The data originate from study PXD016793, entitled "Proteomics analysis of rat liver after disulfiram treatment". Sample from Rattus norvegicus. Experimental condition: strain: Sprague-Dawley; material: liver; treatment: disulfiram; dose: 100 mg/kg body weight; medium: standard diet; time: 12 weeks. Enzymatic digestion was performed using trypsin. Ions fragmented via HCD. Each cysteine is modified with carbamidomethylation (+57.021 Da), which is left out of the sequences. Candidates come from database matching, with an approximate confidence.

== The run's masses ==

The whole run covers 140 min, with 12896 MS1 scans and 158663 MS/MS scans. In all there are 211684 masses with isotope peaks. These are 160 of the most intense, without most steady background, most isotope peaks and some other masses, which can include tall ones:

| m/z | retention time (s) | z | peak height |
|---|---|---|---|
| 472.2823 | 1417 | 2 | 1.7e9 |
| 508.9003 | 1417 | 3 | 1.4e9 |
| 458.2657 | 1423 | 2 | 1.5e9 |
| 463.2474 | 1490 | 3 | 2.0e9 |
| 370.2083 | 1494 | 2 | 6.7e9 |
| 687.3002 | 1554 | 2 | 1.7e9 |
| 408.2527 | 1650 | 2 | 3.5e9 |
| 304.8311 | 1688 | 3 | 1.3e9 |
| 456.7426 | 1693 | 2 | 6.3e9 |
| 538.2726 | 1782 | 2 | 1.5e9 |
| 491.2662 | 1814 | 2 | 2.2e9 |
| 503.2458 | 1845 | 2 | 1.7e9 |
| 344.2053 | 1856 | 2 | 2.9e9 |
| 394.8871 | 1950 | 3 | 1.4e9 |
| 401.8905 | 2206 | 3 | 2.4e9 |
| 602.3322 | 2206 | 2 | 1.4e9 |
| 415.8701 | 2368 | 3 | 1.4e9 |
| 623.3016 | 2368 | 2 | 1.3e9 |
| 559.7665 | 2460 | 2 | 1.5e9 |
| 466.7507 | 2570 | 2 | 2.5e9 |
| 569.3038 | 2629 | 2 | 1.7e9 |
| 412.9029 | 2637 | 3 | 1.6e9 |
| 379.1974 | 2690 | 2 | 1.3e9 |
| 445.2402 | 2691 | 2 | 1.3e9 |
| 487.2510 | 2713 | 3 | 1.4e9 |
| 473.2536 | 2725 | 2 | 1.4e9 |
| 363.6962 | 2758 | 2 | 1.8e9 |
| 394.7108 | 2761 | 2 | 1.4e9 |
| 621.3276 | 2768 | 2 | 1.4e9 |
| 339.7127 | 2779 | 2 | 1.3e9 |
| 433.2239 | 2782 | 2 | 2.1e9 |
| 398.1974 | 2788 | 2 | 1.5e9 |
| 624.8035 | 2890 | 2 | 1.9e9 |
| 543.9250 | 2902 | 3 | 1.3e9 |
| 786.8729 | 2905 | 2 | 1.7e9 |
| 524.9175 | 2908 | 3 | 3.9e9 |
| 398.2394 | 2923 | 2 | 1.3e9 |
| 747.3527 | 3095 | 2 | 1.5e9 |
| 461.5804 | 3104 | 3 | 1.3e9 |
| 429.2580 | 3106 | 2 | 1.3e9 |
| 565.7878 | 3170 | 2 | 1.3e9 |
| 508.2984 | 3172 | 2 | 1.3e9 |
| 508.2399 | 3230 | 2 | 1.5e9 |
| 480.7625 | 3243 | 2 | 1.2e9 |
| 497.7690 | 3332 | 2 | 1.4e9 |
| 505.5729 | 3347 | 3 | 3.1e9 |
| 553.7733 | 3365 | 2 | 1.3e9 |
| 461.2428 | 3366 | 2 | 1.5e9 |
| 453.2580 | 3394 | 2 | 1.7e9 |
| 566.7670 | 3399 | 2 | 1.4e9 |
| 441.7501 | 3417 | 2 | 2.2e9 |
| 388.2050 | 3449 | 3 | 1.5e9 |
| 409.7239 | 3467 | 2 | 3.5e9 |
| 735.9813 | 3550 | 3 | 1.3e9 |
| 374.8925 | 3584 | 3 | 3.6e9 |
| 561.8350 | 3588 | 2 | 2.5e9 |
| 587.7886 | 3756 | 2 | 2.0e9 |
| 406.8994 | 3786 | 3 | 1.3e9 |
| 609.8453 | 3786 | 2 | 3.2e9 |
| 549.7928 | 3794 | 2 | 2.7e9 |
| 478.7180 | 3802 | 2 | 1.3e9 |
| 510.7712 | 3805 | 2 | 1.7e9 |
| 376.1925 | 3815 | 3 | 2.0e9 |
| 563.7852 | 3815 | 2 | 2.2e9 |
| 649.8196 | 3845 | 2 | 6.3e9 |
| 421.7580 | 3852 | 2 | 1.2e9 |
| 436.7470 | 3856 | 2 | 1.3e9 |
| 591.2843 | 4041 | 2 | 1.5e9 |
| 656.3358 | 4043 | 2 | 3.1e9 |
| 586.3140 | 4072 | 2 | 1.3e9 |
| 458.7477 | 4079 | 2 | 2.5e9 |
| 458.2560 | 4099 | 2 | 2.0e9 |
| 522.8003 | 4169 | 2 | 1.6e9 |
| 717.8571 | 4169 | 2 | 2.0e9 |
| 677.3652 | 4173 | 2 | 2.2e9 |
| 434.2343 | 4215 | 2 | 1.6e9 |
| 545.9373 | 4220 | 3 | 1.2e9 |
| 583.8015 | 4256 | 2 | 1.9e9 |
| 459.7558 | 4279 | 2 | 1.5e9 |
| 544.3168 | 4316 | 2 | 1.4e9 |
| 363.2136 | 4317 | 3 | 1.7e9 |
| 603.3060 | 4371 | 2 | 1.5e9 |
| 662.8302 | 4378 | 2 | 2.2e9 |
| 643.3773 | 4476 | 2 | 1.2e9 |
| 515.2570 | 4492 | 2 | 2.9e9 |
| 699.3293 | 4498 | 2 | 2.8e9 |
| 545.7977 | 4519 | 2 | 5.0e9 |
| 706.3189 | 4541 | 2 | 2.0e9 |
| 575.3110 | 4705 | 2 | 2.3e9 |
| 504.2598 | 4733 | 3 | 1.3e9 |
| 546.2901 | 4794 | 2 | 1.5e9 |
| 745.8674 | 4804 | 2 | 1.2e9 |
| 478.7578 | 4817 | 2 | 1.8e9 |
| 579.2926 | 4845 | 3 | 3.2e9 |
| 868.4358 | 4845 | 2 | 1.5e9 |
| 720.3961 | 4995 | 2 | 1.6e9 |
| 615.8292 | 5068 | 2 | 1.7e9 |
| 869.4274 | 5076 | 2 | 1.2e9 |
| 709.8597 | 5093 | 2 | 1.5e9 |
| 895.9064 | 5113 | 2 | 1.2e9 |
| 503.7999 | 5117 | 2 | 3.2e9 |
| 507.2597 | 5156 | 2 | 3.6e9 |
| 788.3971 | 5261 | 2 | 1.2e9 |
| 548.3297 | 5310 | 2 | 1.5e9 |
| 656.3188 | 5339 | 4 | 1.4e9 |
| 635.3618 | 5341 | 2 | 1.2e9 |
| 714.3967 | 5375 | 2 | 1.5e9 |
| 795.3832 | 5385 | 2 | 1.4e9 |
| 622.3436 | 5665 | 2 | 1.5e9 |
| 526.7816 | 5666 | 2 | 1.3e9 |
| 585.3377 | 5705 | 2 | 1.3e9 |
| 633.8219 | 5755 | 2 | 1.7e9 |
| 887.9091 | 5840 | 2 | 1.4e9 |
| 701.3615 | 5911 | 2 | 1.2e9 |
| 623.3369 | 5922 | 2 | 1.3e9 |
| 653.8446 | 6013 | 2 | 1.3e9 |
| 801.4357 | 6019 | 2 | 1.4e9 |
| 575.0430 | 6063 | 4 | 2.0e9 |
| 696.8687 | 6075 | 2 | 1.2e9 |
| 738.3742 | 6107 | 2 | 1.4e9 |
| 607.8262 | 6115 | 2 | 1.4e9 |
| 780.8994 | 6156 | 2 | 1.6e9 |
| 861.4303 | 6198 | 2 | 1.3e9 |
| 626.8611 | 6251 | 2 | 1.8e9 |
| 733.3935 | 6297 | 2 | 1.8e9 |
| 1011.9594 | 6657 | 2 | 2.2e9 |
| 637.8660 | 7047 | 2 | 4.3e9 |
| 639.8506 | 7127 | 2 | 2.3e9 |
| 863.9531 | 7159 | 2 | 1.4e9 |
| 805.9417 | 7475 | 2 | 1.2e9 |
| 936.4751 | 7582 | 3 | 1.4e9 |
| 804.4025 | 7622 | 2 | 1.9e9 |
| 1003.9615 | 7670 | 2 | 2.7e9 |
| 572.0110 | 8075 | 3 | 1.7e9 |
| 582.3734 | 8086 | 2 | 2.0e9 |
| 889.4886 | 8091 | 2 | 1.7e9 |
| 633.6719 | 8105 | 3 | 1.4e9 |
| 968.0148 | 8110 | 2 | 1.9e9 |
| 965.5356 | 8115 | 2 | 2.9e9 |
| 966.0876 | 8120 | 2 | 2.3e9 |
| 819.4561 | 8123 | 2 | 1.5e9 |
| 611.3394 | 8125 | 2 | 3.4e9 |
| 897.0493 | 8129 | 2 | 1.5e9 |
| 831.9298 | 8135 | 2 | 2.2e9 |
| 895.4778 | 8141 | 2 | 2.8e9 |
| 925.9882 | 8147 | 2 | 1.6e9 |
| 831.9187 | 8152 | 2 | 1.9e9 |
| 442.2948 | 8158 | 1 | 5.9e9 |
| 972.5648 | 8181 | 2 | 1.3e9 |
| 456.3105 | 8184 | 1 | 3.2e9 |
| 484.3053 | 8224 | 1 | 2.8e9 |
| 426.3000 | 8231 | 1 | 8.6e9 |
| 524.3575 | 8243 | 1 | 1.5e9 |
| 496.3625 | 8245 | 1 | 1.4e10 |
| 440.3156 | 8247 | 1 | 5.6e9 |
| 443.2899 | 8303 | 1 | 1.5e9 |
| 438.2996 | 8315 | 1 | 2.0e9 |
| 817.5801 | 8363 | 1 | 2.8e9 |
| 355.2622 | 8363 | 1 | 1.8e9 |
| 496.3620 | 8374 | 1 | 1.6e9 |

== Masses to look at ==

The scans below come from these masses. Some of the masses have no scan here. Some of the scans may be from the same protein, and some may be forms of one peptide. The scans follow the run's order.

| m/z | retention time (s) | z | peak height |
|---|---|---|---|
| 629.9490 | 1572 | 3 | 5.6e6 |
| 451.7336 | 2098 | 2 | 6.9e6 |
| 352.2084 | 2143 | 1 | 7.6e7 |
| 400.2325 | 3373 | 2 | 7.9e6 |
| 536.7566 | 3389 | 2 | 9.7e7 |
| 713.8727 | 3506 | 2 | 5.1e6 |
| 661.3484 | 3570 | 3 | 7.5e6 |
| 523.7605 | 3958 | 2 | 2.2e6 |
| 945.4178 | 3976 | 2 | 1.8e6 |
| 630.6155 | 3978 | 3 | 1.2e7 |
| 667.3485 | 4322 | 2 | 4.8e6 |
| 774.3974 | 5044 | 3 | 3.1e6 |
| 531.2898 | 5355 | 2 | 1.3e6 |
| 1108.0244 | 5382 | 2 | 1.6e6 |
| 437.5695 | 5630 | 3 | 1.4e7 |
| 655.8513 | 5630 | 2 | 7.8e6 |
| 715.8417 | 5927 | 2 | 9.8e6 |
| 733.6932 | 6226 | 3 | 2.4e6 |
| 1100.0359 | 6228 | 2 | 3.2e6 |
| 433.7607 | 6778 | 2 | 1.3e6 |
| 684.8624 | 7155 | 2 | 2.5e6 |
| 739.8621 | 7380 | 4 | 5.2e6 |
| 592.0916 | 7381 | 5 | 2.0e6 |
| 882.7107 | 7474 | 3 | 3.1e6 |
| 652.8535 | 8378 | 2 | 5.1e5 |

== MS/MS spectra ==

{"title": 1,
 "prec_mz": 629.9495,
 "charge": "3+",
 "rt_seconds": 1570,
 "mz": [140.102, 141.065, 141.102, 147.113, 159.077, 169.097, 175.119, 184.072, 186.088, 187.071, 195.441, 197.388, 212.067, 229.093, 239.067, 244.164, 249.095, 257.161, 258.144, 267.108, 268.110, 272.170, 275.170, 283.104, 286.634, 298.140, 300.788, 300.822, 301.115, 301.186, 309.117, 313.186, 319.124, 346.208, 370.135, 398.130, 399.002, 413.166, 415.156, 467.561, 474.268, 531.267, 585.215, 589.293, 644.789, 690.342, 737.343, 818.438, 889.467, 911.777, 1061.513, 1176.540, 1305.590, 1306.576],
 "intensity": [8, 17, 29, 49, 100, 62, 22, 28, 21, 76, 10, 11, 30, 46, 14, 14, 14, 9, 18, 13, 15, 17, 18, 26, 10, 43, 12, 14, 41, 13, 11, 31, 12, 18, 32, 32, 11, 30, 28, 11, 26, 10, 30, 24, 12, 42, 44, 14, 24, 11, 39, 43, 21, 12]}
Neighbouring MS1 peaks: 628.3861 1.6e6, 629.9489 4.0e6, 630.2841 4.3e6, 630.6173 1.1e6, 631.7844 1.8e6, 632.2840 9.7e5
Putative peptide: DANNPAEDGDAKTDQAQK
Estimated confidence: near certain, 99%
Protein: Non-histone chromosomal protein HMG-17 (Hmgn2, P18437)
Assigned peaks: 141.102 (PA-CO internal) | 147.113 (y1) | 159.077 (a2) | 169.097 (PA internal) | 186.088 (AN internal) | 187.071 (b2) | 229.093 (NN internal) | 257.161 (y2-H2O) | 258.144 (y2-NH3) | 275.170 (y2) | 283.104 (b3-H2O) | 286.634 (y5-NH3^2) | 298.140 (PAE internal) | 301.115 (b3) | 301.186 (AKT internal) | 346.208 (y3) | 398.130 (b4-NH3) | 413.166 (PAED internal) | 415.156 (b4) | 474.268 (y4) | 531.267 (y10^2) | 585.215 (PAEDGD internal) | 589.293 (y5) | 644.789 (y12-NH3^2) | 690.342 (y6) | 737.343 (y14^2) | 818.438 (y7) | 889.467 (y8) | 1061.513 (y10) | 1176.540 (y11) | 1305.590 (y12)

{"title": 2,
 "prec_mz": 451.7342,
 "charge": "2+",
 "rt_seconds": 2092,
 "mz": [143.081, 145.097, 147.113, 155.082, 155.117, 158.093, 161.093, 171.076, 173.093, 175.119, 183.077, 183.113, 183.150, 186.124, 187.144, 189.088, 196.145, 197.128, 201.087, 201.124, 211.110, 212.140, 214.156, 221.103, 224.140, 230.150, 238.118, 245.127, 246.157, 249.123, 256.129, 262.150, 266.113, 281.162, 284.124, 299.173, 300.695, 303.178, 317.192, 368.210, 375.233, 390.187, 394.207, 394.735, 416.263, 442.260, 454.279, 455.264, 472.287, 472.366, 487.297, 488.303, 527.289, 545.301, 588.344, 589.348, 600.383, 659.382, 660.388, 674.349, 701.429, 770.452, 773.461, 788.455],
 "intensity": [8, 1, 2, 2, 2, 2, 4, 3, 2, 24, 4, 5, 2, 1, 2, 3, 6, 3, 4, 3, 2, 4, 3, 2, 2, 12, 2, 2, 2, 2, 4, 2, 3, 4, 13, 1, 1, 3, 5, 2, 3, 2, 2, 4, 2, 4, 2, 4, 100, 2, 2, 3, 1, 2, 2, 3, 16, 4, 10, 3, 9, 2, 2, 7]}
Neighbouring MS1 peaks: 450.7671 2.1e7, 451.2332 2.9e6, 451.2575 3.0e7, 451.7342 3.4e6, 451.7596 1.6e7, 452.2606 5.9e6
Putative peptide: EVEELQR
Estimated confidence: very likely, 85%
Close rivals: none of these - long shot, 15%
Protein: Regulator of microtubule dynamics protein 3 (Rmdn3, Q66H15)
Assigned peaks: 158.093 (y1-NH3) | 175.119 (y1) | 201.124 (a2) | 211.110 (b2-H2O) | 303.178 (y2) | 416.263 (y3) | 527.289 (y4-H2O) | 545.301 (y4) | 674.349 (y5)

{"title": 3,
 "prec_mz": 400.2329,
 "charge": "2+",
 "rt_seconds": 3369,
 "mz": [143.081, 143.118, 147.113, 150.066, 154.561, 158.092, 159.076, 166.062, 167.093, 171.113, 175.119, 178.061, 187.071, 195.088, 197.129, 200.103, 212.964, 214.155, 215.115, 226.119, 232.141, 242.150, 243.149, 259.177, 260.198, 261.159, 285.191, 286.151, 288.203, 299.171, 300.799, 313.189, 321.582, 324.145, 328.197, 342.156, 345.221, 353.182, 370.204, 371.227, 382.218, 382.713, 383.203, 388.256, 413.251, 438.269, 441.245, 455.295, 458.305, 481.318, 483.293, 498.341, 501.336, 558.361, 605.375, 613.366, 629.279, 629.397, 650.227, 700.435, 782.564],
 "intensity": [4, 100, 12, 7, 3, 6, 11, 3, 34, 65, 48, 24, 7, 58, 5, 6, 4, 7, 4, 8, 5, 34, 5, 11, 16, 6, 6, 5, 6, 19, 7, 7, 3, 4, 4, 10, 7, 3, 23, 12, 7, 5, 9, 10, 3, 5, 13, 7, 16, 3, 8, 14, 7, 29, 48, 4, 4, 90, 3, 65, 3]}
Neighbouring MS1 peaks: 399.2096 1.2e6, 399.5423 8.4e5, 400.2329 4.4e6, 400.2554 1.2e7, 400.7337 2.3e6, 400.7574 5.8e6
Putative peptide: GHFLLGR
Estimated confidence: near certain, 99%
Protein: Regulator of microtubule dynamics protein 3 (Rmdn3, Q66H15)
Assigned peaks: 158.092 (y1-NH3) | 167.093 (a2) | 175.119 (y1) | 195.088 (b2) | 215.115 (y2-NH3) | 232.141 (y2) | 324.145 (b3-H2O) | 328.197 (y3-NH3) | 342.156 (b3) | 345.221 (y3) | 458.305 (y4) | 605.375 (y5)

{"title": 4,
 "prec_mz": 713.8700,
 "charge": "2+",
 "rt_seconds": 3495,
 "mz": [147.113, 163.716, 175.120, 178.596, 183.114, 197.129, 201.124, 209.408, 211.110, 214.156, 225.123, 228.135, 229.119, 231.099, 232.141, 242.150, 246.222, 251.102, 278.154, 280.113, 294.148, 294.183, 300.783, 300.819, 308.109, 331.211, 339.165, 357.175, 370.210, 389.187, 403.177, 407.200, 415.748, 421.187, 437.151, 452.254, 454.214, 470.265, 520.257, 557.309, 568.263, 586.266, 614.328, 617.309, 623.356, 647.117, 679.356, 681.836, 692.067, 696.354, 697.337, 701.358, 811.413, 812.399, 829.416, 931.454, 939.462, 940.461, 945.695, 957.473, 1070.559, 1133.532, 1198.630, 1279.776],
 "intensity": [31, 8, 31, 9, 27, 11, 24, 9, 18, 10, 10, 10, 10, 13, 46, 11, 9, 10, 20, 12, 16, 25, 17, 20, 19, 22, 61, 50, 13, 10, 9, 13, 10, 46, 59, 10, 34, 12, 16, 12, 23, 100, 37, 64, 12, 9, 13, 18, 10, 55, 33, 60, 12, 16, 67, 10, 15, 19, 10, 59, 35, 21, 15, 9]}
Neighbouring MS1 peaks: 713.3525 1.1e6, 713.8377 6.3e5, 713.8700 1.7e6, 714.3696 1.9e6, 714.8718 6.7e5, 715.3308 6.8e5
Putative peptide: EVQLQQSGPEVGR
Estimated confidence: near certain, 99%
Protein: RCG64225 (rCG_64225, A6KDI5)
Assigned peaks: 175.120 (y1) | 201.124 (a2) | 211.110 (b2-H2O) | 214.156 (QL-CO internal) | 228.135 (VQ internal) | 229.119 (b2) | 232.141 (y2) | 242.150 (QL internal) | 331.211 (y3) | 339.165 (b3-H2O) | 357.175 (b3) | 370.210 (QLQ internal) | 452.254 (b4-H2O) | 470.265 (b4) | 557.309 (y5) | 614.328 (y6) | 701.358 (y7) | 811.413 (y8-H2O) | 812.399 (y8-NH3) | 829.416 (y8) | 939.462 (y9-H2O) | 940.461 (y9-NH3) | 957.473 (y9) | 1070.559 (y10) | 1198.630 (y11)

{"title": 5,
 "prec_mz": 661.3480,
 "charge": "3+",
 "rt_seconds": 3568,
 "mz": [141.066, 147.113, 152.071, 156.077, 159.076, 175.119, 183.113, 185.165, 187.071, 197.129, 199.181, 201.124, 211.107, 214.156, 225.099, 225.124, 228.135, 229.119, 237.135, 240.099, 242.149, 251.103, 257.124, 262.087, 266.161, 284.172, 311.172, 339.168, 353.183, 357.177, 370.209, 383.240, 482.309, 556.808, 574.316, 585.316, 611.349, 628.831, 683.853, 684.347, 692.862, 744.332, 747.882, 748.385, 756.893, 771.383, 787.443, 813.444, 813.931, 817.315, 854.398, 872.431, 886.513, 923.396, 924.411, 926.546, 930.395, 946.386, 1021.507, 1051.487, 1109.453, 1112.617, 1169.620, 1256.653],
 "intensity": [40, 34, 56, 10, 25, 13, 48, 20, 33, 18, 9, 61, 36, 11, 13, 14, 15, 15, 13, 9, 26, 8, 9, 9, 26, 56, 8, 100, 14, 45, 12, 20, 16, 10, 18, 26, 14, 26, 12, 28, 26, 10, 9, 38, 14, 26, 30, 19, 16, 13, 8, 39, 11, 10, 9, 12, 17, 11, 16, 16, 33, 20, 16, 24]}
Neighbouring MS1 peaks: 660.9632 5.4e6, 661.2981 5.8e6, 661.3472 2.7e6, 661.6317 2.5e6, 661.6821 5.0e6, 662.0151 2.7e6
Relative to scan 4, this peptide measures about 555.30 Da heavier. The peaks in common include scan 4's b2 and b3. Moved by the same mass: that scan's y2 to 787.443 (y8 here), y3 to 886.513 (y9 here), y5 to 1112.617 (y11 here), y6 to 1169.620 (y12 here), y7 to 1256.653 (y13 here).
Putative peptide: EVQLQQSGPEVGRPGSSVK
Estimated confidence: near certain, 99%
Protein: RCG64225 (rCG_64225, A6KDI5)
Assigned peaks: 147.113 (y1) | 201.124 (a2) | 211.107 (b2-H2O) | 214.156 (QL-CO internal) | 228.135 (VQ internal) | 229.119 (b2) | 242.149 (QL internal) | 257.124 (QQ internal) | 339.168 (b3-H2O) | 357.177 (b3) | 370.209 (QLQ internal) | 556.808 (y11^2) | 574.316 (y6) | 585.316 (y12^2) | 628.831 (y13^2) | 683.853 (y14-H2O^2) | 684.347 (y14-NH3^2) | 692.862 (y14^2) | 747.882 (y15-H2O^2) | 748.385 (y15-NH3^2) | 756.893 (y15^2) | 787.443 (y8) | 813.444 (y16^2) | 886.513 (y9) | 1112.617 (y11) | 1169.620 (y12) | 1256.653 (y13)

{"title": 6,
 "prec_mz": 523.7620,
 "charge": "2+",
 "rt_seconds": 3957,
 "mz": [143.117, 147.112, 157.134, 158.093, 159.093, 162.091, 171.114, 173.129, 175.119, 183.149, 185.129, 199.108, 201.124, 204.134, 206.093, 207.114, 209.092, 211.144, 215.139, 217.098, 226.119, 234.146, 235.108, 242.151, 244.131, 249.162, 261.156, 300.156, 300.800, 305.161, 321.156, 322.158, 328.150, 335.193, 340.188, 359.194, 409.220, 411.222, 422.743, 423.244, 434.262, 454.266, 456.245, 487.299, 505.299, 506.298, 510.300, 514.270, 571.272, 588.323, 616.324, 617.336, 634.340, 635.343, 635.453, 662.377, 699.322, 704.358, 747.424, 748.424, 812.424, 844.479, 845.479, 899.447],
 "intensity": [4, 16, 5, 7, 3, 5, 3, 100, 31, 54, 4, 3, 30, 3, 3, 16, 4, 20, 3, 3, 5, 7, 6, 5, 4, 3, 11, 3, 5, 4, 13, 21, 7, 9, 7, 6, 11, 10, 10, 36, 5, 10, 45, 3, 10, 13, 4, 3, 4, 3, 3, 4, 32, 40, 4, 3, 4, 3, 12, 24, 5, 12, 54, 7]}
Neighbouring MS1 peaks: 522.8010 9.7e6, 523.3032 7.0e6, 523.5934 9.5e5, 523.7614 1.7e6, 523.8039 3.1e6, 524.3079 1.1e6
Putative peptide: FSLQDPPN(deam)K
Estimated confidence: likely, 80%
Close rivals: none of these - long shot, 20%
Protein: UDP-glucose 6-dehydrogenase (Ugdh, O70199), if the peptide is right
Assigned peaks: 147.112 (y1) | 207.114 (a2) | 217.098 (b2-H2O) | 235.108 (b2) | 244.131 (y2-H2O) | 359.194 (y3) | 456.245 (y4) | 571.272 (y5) | 699.322 (y6) | 812.424 (y7) | 899.447 (y8)

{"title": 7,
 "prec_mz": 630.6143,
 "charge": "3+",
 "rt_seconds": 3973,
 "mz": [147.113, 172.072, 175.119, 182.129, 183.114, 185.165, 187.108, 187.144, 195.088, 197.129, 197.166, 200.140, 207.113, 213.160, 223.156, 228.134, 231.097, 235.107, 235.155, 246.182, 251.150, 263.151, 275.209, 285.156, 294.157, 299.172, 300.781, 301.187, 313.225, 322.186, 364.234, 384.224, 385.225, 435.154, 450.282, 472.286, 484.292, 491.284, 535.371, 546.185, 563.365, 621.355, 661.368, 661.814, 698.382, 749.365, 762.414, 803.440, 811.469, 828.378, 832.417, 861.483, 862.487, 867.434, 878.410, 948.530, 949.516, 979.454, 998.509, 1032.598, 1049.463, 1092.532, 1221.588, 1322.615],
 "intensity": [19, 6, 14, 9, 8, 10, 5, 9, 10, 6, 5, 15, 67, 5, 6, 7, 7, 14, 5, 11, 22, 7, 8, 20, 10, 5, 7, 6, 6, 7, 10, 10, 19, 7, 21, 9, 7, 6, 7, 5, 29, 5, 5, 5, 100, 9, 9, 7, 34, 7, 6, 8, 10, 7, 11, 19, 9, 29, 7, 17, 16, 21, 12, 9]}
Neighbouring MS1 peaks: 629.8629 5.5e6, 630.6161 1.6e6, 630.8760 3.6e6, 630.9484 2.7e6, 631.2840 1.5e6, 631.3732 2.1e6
Putative peptide: AYSDMTELTEEESEKK
Estimated confidence: near certain, 99%
Protein: Regulator of microtubule dynamics protein 3 (Rmdn3, Q66H15)
Assigned peaks: 147.113 (y1) | 207.113 (a2) | 235.107 (b2) | 275.209 (y2) | 435.154 (SDMT internal) | 491.284 (y4) | 661.814 (y11^2) | 749.365 (y6) | 828.378 (y14^2) | 878.410 (y7) | 979.454 (y8) | 1092.532 (y9) | 1221.588 (y10) | 1322.615 (y11)
Probably mixed in: KALHIPESLPR/2 at m/z 630.88, with 175.119 (y1) | 200.140 (b2) | 313.225 (b3) | 450.282 (b4) | 472.286 (y4) | 563.365 (b5) | 698.382 (y6) | 811.469 (y7) | 948.530 (y8)

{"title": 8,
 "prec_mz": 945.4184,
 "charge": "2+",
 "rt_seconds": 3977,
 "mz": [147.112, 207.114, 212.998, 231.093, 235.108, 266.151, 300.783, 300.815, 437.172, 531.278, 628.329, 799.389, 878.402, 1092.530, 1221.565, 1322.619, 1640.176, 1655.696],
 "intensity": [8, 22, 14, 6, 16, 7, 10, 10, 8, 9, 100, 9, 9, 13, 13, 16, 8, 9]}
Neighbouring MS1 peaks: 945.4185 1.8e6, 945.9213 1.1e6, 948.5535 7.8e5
The same neutral mass as scan 7, in a different charge state and at about the same time. The peaks in common include that scan's b2, y1, y7, y9, y10 and y11.
Putative peptide: AYSDMTELTEEESEKK
Estimated confidence: very likely, 90%
Protein: Regulator of microtubule dynamics protein 3 (Rmdn3, Q66H15)
Assigned peaks: 147.112 (y1) | 207.114 (a2) | 235.108 (b2) | 437.172 (b4) | 878.402 (y7) | 1092.530 (y9) | 1221.565 (y10) | 1322.619 (y11) | 1655.696 (y14)

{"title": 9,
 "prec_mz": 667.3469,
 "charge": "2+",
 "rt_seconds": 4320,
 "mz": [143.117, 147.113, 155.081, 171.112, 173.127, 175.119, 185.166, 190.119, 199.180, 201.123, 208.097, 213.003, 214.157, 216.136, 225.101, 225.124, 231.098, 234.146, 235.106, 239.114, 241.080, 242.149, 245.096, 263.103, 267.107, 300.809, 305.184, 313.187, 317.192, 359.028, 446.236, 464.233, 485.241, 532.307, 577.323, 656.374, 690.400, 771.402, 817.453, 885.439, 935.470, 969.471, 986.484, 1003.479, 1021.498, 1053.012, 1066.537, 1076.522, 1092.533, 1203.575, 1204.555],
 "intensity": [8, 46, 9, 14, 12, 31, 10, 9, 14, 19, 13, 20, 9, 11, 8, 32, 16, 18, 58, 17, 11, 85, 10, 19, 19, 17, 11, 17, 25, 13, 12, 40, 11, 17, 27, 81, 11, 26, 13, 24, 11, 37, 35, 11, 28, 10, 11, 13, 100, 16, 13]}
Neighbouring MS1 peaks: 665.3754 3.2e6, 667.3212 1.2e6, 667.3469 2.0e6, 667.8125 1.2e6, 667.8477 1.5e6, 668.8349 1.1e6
Putative peptide: LQASDELLTESK
Estimated confidence: near certain, 99%
Protein: RAD50-interacting protein 1 (Rint1, A0A8I5ZVY6)
Assigned peaks: 147.113 (y1) | 214.157 (a2) | 216.136 (y2-H2O) | 225.124 (b2-NH3) | 234.146 (y2) | 242.149 (b2) | 313.187 (b3) | 464.233 (y4) | 577.323 (y5) | 690.400 (y6) | 1003.479 (y9-H2O) | 1021.498 (y9) | 1092.533 (y10) | 1203.575 (y11-NH3)

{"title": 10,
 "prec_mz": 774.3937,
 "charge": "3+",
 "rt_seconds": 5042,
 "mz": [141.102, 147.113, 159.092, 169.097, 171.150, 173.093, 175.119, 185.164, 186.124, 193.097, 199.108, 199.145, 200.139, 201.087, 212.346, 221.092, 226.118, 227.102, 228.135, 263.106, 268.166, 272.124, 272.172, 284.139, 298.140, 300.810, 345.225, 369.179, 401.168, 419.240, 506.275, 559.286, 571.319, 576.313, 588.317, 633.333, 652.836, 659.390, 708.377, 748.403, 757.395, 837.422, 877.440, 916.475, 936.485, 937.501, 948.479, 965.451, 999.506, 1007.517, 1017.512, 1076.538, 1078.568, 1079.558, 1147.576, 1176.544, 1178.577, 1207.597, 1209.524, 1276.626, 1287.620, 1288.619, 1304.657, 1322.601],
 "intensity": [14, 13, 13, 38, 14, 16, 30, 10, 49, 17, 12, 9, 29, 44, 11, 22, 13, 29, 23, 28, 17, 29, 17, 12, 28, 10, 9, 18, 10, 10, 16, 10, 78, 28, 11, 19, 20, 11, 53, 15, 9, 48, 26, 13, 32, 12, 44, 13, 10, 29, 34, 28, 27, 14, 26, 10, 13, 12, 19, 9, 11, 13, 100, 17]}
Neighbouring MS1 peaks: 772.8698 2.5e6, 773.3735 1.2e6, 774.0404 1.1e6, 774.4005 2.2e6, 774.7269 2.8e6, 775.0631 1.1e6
Putative peptide: no reliable match
Some peaks fit a peptide that may have been co-isolated: AEAEAQAEELSFPR/2 at m/z 774.37, with 175.119 (y1) | 201.087 (b2) | 272.124 (b3) | 272.172 (y2) | 401.168 (b4) | 419.240 (y3) | 506.275 (y4) | 748.403 (y6) | 877.440 (y7) | 948.479 (y8) | 1076.538 (y9) | 1147.576 (y10)

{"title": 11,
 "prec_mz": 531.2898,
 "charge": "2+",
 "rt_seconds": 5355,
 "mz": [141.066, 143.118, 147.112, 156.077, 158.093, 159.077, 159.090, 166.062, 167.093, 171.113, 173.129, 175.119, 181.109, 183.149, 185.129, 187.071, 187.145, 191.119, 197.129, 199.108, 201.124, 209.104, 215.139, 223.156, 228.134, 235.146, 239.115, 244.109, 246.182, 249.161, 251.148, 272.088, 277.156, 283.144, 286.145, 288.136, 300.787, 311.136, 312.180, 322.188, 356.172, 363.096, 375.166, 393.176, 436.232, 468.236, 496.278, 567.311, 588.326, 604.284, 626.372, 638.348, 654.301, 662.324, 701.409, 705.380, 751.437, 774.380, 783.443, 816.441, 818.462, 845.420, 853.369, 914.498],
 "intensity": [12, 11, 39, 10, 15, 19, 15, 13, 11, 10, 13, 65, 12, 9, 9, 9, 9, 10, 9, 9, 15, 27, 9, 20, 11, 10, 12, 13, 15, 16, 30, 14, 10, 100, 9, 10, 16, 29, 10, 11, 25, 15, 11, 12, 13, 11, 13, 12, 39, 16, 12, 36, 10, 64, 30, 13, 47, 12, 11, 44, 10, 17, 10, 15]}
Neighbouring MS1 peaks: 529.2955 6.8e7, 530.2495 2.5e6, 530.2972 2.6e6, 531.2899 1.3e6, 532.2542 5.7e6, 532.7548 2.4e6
Putative peptide: FYIAASYVK
Estimated confidence: near certain, 99%
Protein: Gamma-glutamyl hydrolase (Ggh, Q62867)
Assigned peaks: 147.112 (y1) | 246.182 (y2) | 283.144 (a2) | 311.136 (b2) | 393.176 (AASY internal) | 496.278 (y4) | 567.311 (y5) | 638.348 (y6) | 751.437 (y7) | 914.498 (y8)
Probably mixed in: SCDLGGLWR/2 at m/z 532.25, with 175.119 (y1) | 363.096 (b3) | 588.326 (y5) | 701.409 (y6) | 816.441 (y7)

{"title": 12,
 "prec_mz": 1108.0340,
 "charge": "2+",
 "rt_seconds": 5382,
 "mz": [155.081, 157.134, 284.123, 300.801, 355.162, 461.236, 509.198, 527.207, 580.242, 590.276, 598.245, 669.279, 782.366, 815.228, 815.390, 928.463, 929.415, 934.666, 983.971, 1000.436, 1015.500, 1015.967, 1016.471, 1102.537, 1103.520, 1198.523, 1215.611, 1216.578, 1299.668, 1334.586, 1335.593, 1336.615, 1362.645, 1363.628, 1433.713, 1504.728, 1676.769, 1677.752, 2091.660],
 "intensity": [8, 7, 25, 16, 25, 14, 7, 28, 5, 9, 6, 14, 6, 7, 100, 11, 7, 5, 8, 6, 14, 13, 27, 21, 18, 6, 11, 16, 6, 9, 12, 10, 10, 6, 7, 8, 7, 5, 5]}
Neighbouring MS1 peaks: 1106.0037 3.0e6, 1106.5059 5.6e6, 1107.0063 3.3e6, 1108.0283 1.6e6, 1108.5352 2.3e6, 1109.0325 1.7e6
Putative peptide: AIPGEAGDAAM(ox)LSSLPQEGQEK
Estimated confidence: near certain, 99%
Protein: Regulator of microtubule dynamics protein 3 (Rmdn3, Q66H15)
Assigned peaks: 155.081 (PG internal) | 157.134 (a2) | 284.123 (PGE internal) | 355.162 (PQE internal) | 461.236 (y4) | 527.207 (PGEAGD internal) | 590.276 (y5) | 669.279 (PQEGQE internal) | 782.366 (b9) | 815.390 (y7) | 928.463 (y8) | 983.971 (y20-CH4SO^2) | 1000.436 (b11) | 1015.500 (y9) | 1015.967 (y20^2) | 1016.471 (y20^2+i) | 1102.537 (y10) | 1215.611 (y11) | 1362.645 (y12) | 1433.713 (y13) | 1504.728 (y14) | 1676.769 (y16)

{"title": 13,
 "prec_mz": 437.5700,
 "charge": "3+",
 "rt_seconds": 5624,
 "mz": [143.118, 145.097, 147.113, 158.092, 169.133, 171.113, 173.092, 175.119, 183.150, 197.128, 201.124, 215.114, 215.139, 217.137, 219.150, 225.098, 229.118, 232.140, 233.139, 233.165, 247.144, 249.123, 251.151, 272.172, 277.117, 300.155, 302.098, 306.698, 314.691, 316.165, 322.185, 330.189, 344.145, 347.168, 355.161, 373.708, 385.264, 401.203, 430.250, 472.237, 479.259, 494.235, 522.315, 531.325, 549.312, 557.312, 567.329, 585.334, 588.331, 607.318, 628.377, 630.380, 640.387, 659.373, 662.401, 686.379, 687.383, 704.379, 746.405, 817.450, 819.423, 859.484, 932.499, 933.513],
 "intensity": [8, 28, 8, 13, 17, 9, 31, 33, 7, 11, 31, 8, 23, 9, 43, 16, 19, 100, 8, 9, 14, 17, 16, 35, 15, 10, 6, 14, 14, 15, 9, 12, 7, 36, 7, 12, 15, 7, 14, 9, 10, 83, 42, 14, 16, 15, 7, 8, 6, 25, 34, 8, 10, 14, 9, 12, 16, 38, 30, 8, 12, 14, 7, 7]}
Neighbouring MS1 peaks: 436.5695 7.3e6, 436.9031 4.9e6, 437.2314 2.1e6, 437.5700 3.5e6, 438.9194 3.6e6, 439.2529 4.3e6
Putative peptide: M(ox)LKPAFIFDGR
Estimated confidence: near certain, 99%
Protein: UDP-glucose 6-dehydrogenase (Ugdh, O70199)
Assigned peaks: 158.092 (y1-NH3) | 175.119 (y1) | 197.128 (b2-CH4SO) | 215.114 (y2-NH3) | 232.140 (y2) | 316.165 (PAF internal) | 347.168 (y3) | 494.235 (y4) | 557.312 (b5) | 607.318 (y5) | 704.379 (b6)
Probably mixed in: TAVEAADDIISHHLPR/4 at m/z 436.98, with 173.092 (b2) | 272.172 (y2) | 401.203 (b4) | 472.237 (b5) | 522.315 (y4) | 659.373 (y5) | 746.405 (y6) | 859.484 (y7)

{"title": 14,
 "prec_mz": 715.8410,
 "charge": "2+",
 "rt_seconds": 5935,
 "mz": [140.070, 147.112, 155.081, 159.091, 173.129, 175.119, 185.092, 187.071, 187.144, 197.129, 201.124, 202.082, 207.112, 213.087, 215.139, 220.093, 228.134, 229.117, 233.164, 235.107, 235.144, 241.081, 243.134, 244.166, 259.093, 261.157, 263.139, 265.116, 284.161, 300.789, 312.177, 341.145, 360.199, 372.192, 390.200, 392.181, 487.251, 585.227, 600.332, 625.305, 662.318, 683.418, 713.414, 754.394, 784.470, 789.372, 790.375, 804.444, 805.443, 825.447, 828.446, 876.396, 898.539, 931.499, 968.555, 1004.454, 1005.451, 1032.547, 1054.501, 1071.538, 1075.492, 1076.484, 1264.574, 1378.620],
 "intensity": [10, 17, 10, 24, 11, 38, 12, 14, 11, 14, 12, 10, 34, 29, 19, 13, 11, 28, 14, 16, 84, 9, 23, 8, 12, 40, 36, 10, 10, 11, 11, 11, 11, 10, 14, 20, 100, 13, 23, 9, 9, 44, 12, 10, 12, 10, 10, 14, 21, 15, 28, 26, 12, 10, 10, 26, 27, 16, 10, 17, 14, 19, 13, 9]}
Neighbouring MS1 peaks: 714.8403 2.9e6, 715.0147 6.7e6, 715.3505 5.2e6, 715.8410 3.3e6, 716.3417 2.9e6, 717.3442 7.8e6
Putative peptide: ETEGWDILPENK
Estimated confidence: near certain, 99%
Protein: Aspartyl aminopeptidase (Dnpep, A6JW17)
Assigned peaks: 147.112 (y1) | 159.091 (imm(W)) | 213.087 (b2-H2O) | 261.157 (y2) | 341.145 (PEN internal) | 372.192 (y3-H2O) | 390.200 (y3) | 487.251 (y4) | 585.227 (b5-H2O) | 600.332 (y5) | 713.414 (y6) | 828.446 (y7) | 1054.501 (y9-NH3) | 1071.538 (y9)

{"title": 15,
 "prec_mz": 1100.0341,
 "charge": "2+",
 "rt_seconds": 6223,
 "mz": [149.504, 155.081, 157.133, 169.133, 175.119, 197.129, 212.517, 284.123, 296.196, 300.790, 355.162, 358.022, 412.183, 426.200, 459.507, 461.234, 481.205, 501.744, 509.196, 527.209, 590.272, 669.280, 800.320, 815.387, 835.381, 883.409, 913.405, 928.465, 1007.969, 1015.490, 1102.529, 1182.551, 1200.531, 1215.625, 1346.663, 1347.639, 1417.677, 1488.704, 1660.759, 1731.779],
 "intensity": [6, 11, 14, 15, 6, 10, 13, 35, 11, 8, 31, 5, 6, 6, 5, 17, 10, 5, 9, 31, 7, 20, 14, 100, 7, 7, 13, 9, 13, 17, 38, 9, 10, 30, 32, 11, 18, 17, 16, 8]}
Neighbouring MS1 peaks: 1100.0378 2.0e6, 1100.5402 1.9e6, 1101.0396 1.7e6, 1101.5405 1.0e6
Relative to scan 12, the neutral mass is about 16.00 Da lighter. Shared peaks include that scan's y4, y5, y7, y8, y9, y10 and y11. Moved by the same mass, divided by the ion's charge: scan 12's y12 to 1346.663, y14 to 1488.704, y16 to 1660.759, y20^2 to 1007.969.
Putative peptide: AIPGEAGDAAMLSSLPQEGQEK
Estimated confidence: near certain, 99%
Protein: Regulator of microtubule dynamics protein 3 (Rmdn3, Q66H15)
Assigned peaks: 155.081 (PG internal) | 157.133 (a2) | 284.123 (PGE internal) | 461.234 (y4) | 527.209 (PGEAGD internal) | 590.272 (y5) | 669.280 (PQEGQE internal) | 815.387 (y7) | 835.381 (b10-H2O) | 928.465 (y8) | 1007.969 (y20^2) | 1015.490 (y9) | 1102.529 (y10) | 1215.625 (y11) | 1346.663 (y12) | 1417.677 (y13) | 1488.704 (y14) | 1660.759 (y16) | 1731.779 (y17)

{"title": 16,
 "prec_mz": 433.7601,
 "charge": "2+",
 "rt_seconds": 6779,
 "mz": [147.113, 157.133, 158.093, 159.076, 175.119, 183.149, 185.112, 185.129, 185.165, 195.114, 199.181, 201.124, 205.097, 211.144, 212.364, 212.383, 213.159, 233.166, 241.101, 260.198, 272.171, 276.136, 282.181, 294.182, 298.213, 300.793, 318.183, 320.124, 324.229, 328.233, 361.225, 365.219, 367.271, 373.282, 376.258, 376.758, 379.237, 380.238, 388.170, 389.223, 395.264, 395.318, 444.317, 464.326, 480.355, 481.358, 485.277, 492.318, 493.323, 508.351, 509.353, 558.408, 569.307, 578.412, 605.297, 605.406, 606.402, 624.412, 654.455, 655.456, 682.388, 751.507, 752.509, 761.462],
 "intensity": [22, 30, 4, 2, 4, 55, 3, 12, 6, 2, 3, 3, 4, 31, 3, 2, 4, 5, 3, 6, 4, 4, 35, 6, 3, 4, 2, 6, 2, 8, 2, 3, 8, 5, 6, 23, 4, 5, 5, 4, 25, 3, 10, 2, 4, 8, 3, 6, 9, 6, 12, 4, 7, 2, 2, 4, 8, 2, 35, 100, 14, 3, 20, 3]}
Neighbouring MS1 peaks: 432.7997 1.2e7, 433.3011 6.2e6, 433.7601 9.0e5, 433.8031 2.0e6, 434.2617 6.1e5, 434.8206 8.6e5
Putative peptide: AILGFAFK
Estimated confidence: toss-up, 60%
Close rivals: none of these - toss-up, 40%
Protein: UDP-glucose 6-dehydrogenase (Ugdh, O70199), if the peptide is right
Assigned peaks: 147.113 (y1) | 157.133 (a2) | 185.129 (b2) | 294.182 (y2) | 298.213 (b3) | 365.219 (y3) | 569.307 (y5) | 682.388 (y6)

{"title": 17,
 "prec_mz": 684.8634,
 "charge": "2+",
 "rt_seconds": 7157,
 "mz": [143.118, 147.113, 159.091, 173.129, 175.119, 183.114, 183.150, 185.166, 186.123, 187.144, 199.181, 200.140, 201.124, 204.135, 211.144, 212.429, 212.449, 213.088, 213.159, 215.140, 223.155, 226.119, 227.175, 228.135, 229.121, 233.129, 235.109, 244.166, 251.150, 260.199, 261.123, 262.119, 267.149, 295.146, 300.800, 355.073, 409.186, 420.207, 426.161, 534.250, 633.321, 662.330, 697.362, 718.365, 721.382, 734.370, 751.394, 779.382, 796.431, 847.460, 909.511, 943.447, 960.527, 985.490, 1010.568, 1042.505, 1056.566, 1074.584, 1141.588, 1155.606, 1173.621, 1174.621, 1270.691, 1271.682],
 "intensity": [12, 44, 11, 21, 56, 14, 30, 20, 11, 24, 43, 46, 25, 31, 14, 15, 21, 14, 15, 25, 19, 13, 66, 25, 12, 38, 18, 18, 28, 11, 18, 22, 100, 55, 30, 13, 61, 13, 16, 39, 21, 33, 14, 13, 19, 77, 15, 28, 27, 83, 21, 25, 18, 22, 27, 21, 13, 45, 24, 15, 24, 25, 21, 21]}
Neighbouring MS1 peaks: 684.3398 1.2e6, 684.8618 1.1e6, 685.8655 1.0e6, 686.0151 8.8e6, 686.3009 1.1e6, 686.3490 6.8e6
Putative peptide: FFNILTVNTDGK
Estimated confidence: near certain, 99%
Protein: Gamma-glutamyl hydrolase (Ggh, Q62867)
Assigned peaks: 147.113 (y1) | 186.123 (y2-H2O) | 204.135 (y2) | 267.149 (a2) | 295.146 (b2) | 409.186 (b3) | 420.207 (y4) | 534.250 (y5) | 633.321 (y6) | 734.370 (y7) | 847.460 (y8) | 960.527 (y9) | 1056.566 (y10-H2O) | 1074.584 (y10)

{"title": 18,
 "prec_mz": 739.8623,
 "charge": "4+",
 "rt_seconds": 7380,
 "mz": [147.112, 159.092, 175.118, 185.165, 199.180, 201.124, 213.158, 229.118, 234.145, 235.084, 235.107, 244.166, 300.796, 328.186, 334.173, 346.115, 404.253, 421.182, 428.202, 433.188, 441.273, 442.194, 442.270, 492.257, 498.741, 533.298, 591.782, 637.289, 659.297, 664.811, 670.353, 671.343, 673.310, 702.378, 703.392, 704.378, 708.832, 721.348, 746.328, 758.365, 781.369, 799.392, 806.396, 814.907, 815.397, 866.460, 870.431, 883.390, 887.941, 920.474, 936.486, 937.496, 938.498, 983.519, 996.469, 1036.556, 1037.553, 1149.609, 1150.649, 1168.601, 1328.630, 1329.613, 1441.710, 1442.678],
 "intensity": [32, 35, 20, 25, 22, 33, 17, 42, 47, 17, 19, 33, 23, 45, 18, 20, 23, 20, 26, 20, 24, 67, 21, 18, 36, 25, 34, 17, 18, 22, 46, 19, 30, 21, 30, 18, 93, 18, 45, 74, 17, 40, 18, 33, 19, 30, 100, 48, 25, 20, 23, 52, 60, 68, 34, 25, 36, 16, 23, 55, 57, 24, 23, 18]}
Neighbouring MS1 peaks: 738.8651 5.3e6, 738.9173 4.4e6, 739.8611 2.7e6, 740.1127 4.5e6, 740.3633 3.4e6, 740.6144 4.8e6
Putative peptide: KGDESAASHLWYAVLCGQLAEHEGISK
Estimated confidence: near certain, 99%
Protein: Regulator of microtubule dynamics protein 3 (Rmdn3, Q66H15)
Assigned peaks: 147.112 (y1) | 159.092 (imm(W)) | 185.165 (VL-CO internal) | 201.124 (IS internal) | 213.158 (VL internal) | 234.145 (y2) | 235.107 (YA internal) | 346.115 (CGQ internal) | 404.253 (y4) | 433.188 (b9-H2O^2) | 442.194 (b9^2) | 492.257 (y9^2) | 498.741 (b10^2) | 533.298 (y5) | 591.782 (b11^2) | 659.297 (b7) | 664.811 (y12^2) | 670.353 (y6) | 673.310 (b12^2) | 708.832 (b13^2) | 721.348 (y13^2) | 746.328 (b8) | 758.365 (b14^2) | 799.392 (y7) | 814.907 (b15^2) | 870.431 (y8) | 883.390 (b9) | 887.941 (y16^2) | 983.519 (y9) | 996.469 (b10) | 1168.601 (y11) | 1328.630 (y12) | 1441.710 (y13)

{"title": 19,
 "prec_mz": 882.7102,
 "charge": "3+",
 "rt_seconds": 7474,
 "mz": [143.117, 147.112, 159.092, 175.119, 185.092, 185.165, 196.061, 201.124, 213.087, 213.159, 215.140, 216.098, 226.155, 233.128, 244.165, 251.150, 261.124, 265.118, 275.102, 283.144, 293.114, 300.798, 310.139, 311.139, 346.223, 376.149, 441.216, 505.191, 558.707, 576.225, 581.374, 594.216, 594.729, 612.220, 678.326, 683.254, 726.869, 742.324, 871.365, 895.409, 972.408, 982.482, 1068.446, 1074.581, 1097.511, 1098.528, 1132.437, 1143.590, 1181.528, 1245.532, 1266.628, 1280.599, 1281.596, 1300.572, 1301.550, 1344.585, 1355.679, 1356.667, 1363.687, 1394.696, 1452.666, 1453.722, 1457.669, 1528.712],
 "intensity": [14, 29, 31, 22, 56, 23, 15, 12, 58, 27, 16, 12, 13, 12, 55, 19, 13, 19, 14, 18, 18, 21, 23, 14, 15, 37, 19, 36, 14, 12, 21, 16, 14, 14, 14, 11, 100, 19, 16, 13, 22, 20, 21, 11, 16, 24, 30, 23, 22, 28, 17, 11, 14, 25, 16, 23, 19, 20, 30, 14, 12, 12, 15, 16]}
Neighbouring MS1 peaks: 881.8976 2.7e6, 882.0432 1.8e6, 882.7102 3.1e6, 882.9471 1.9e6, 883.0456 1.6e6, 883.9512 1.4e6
Putative peptide: DPYEACDGAHALVICTEWDM(ox)FK with an M+2 precursor
Estimated confidence: near certain, 98%
Protein: UDP-glucose 6-dehydrogenase (Ugdh, O70199)
Assigned peaks: 147.112 (y1) | 159.092 (imm(W)) | 185.092 (a2) | 213.087 (b2) | 376.149 (b3) | 441.216 (y3) | 505.191 (b4) | 558.707 (b10^2) | 576.225 (b5) | 594.216 (b11^2) | 678.326 (y5-CH4SO) | 742.324 (y5) | 871.365 (y6) | 972.408 (y7) | 1068.446 (y8-CH4SO) | 1132.437 (y8) | 1181.528 (y9-CH4SO) | 1245.532 (y9) | 1280.599 (y10-CH4SO) | 1281.596 (y10-CH4SO+i) | 1344.585 (y10) | 1457.669 (y11) | 1528.712 (y12)

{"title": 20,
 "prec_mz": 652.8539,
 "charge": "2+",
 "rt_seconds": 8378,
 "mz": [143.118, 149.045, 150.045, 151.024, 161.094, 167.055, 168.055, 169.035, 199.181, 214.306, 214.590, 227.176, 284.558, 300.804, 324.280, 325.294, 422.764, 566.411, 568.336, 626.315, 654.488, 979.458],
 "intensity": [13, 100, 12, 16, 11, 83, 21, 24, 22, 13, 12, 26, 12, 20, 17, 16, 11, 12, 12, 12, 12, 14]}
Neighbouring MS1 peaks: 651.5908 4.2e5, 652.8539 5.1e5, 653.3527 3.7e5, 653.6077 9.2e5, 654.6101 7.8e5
Putative peptide: LLVQNIQDSM(ox)K
Estimated confidence: toss-up, 55%
Close rivals: none of these - toss-up, 45%
Protein: LINE-1 retrotransposable element ORF1 protein (Q6TXE2), if the peptide is right
Assigned peaks: 199.181 (a2) | 227.176 (b2) | 568.336 (b5) | 979.458 (y8)

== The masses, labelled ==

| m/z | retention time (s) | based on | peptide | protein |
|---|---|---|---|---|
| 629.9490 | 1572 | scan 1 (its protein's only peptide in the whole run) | DANNPAEDGDAKTDQAQK | Hmgn2 (rests on one peptide) |
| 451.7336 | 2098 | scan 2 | EVEELQR | Rmdn3 |
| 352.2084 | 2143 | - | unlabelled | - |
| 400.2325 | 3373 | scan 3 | GHFLLGR | Rmdn3 |
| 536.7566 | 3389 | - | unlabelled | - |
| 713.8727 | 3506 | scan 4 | EVQLQQSGPEVGR | RCG64225 (A6KDI5) |
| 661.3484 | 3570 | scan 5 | EVQLQQSGPEVGRPGSSVK | RCG64225 (A6KDI5) |
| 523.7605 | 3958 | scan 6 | FSLQDPPN(deam)K (uncertain) | Ugdh, if the peptide is right |
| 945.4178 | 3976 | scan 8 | AYSDMTELTEEESEKK | Rmdn3 |
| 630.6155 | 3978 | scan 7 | AYSDMTELTEEESEKK | Rmdn3 |
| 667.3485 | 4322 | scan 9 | LQASDELLTESK | Rint1 |
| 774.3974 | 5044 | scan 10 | unlabelled | - |
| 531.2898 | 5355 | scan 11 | FYIAASYVK | Ggh |
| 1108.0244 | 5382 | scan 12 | AIPGEAGDAAM(ox)LSSLPQEGQEK | Rmdn3 |
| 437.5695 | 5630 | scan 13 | M(ox)LKPAFIFDGR | Ugdh |
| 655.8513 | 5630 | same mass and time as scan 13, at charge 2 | M(ox)LKPAFIFDGR | Ugdh |
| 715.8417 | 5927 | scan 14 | ETEGWDILPENK | Dnpep |
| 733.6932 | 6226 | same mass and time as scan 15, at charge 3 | AIPGEAGDAAMLSSLPQEGQEK | Rmdn3 |
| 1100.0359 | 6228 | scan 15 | AIPGEAGDAAMLSSLPQEGQEK | Rmdn3 |
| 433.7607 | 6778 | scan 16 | AILGFAFK (uncertain) | Ugdh, if the peptide is right |
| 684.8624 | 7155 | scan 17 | FFNILTVNTDGK | Ggh |
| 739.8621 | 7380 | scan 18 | KGDESAASHLWYAVLCGQLAEHEGISK | Rmdn3 |
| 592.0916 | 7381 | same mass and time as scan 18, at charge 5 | KGDESAASHLWYAVLCGQLAEHEGISK | Rmdn3 |
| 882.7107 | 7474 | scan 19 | DPYEACDGAHALVICTEWDM(ox)FK with an M+2 precursor | Ugdh |
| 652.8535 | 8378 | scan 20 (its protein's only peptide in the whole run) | LLVQNIQDSM(ox)K (uncertain) | LINE-1 retrotransposable element ORF1 protein (Q6TXE2), if the peptide is right (rests on one peptide) |

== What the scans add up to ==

- Scans 2, 3, 7, 8, 12, 15 and 18: 5 peptides of Regulator of microtubule dynamics protein 3 (Rmdn3, Q66H15). These scans cover residues 68-89, 107-113, 284-299, 315-341 and 366-372 of its 471 residues.
- Scans 4 and 5: 2 peptides of RCG64225 (rCG_64225, A6KDI5). These scans cover residues 20-38 of its 117 residues.
- Scans 11 and 17: 2 peptides of Gamma-glutamyl hydrolase (Ggh, Q62867). These scans cover residues 53-61 and 212-223 of its 317 residues.
- Scans 13 and 19: 2 peptides of UDP-glucose 6-dehydrogenase (Ugdh, O70199). These scans cover residues 400-421 and 432-442 of its 493 residues. Scans 6 and 16 may belong here too.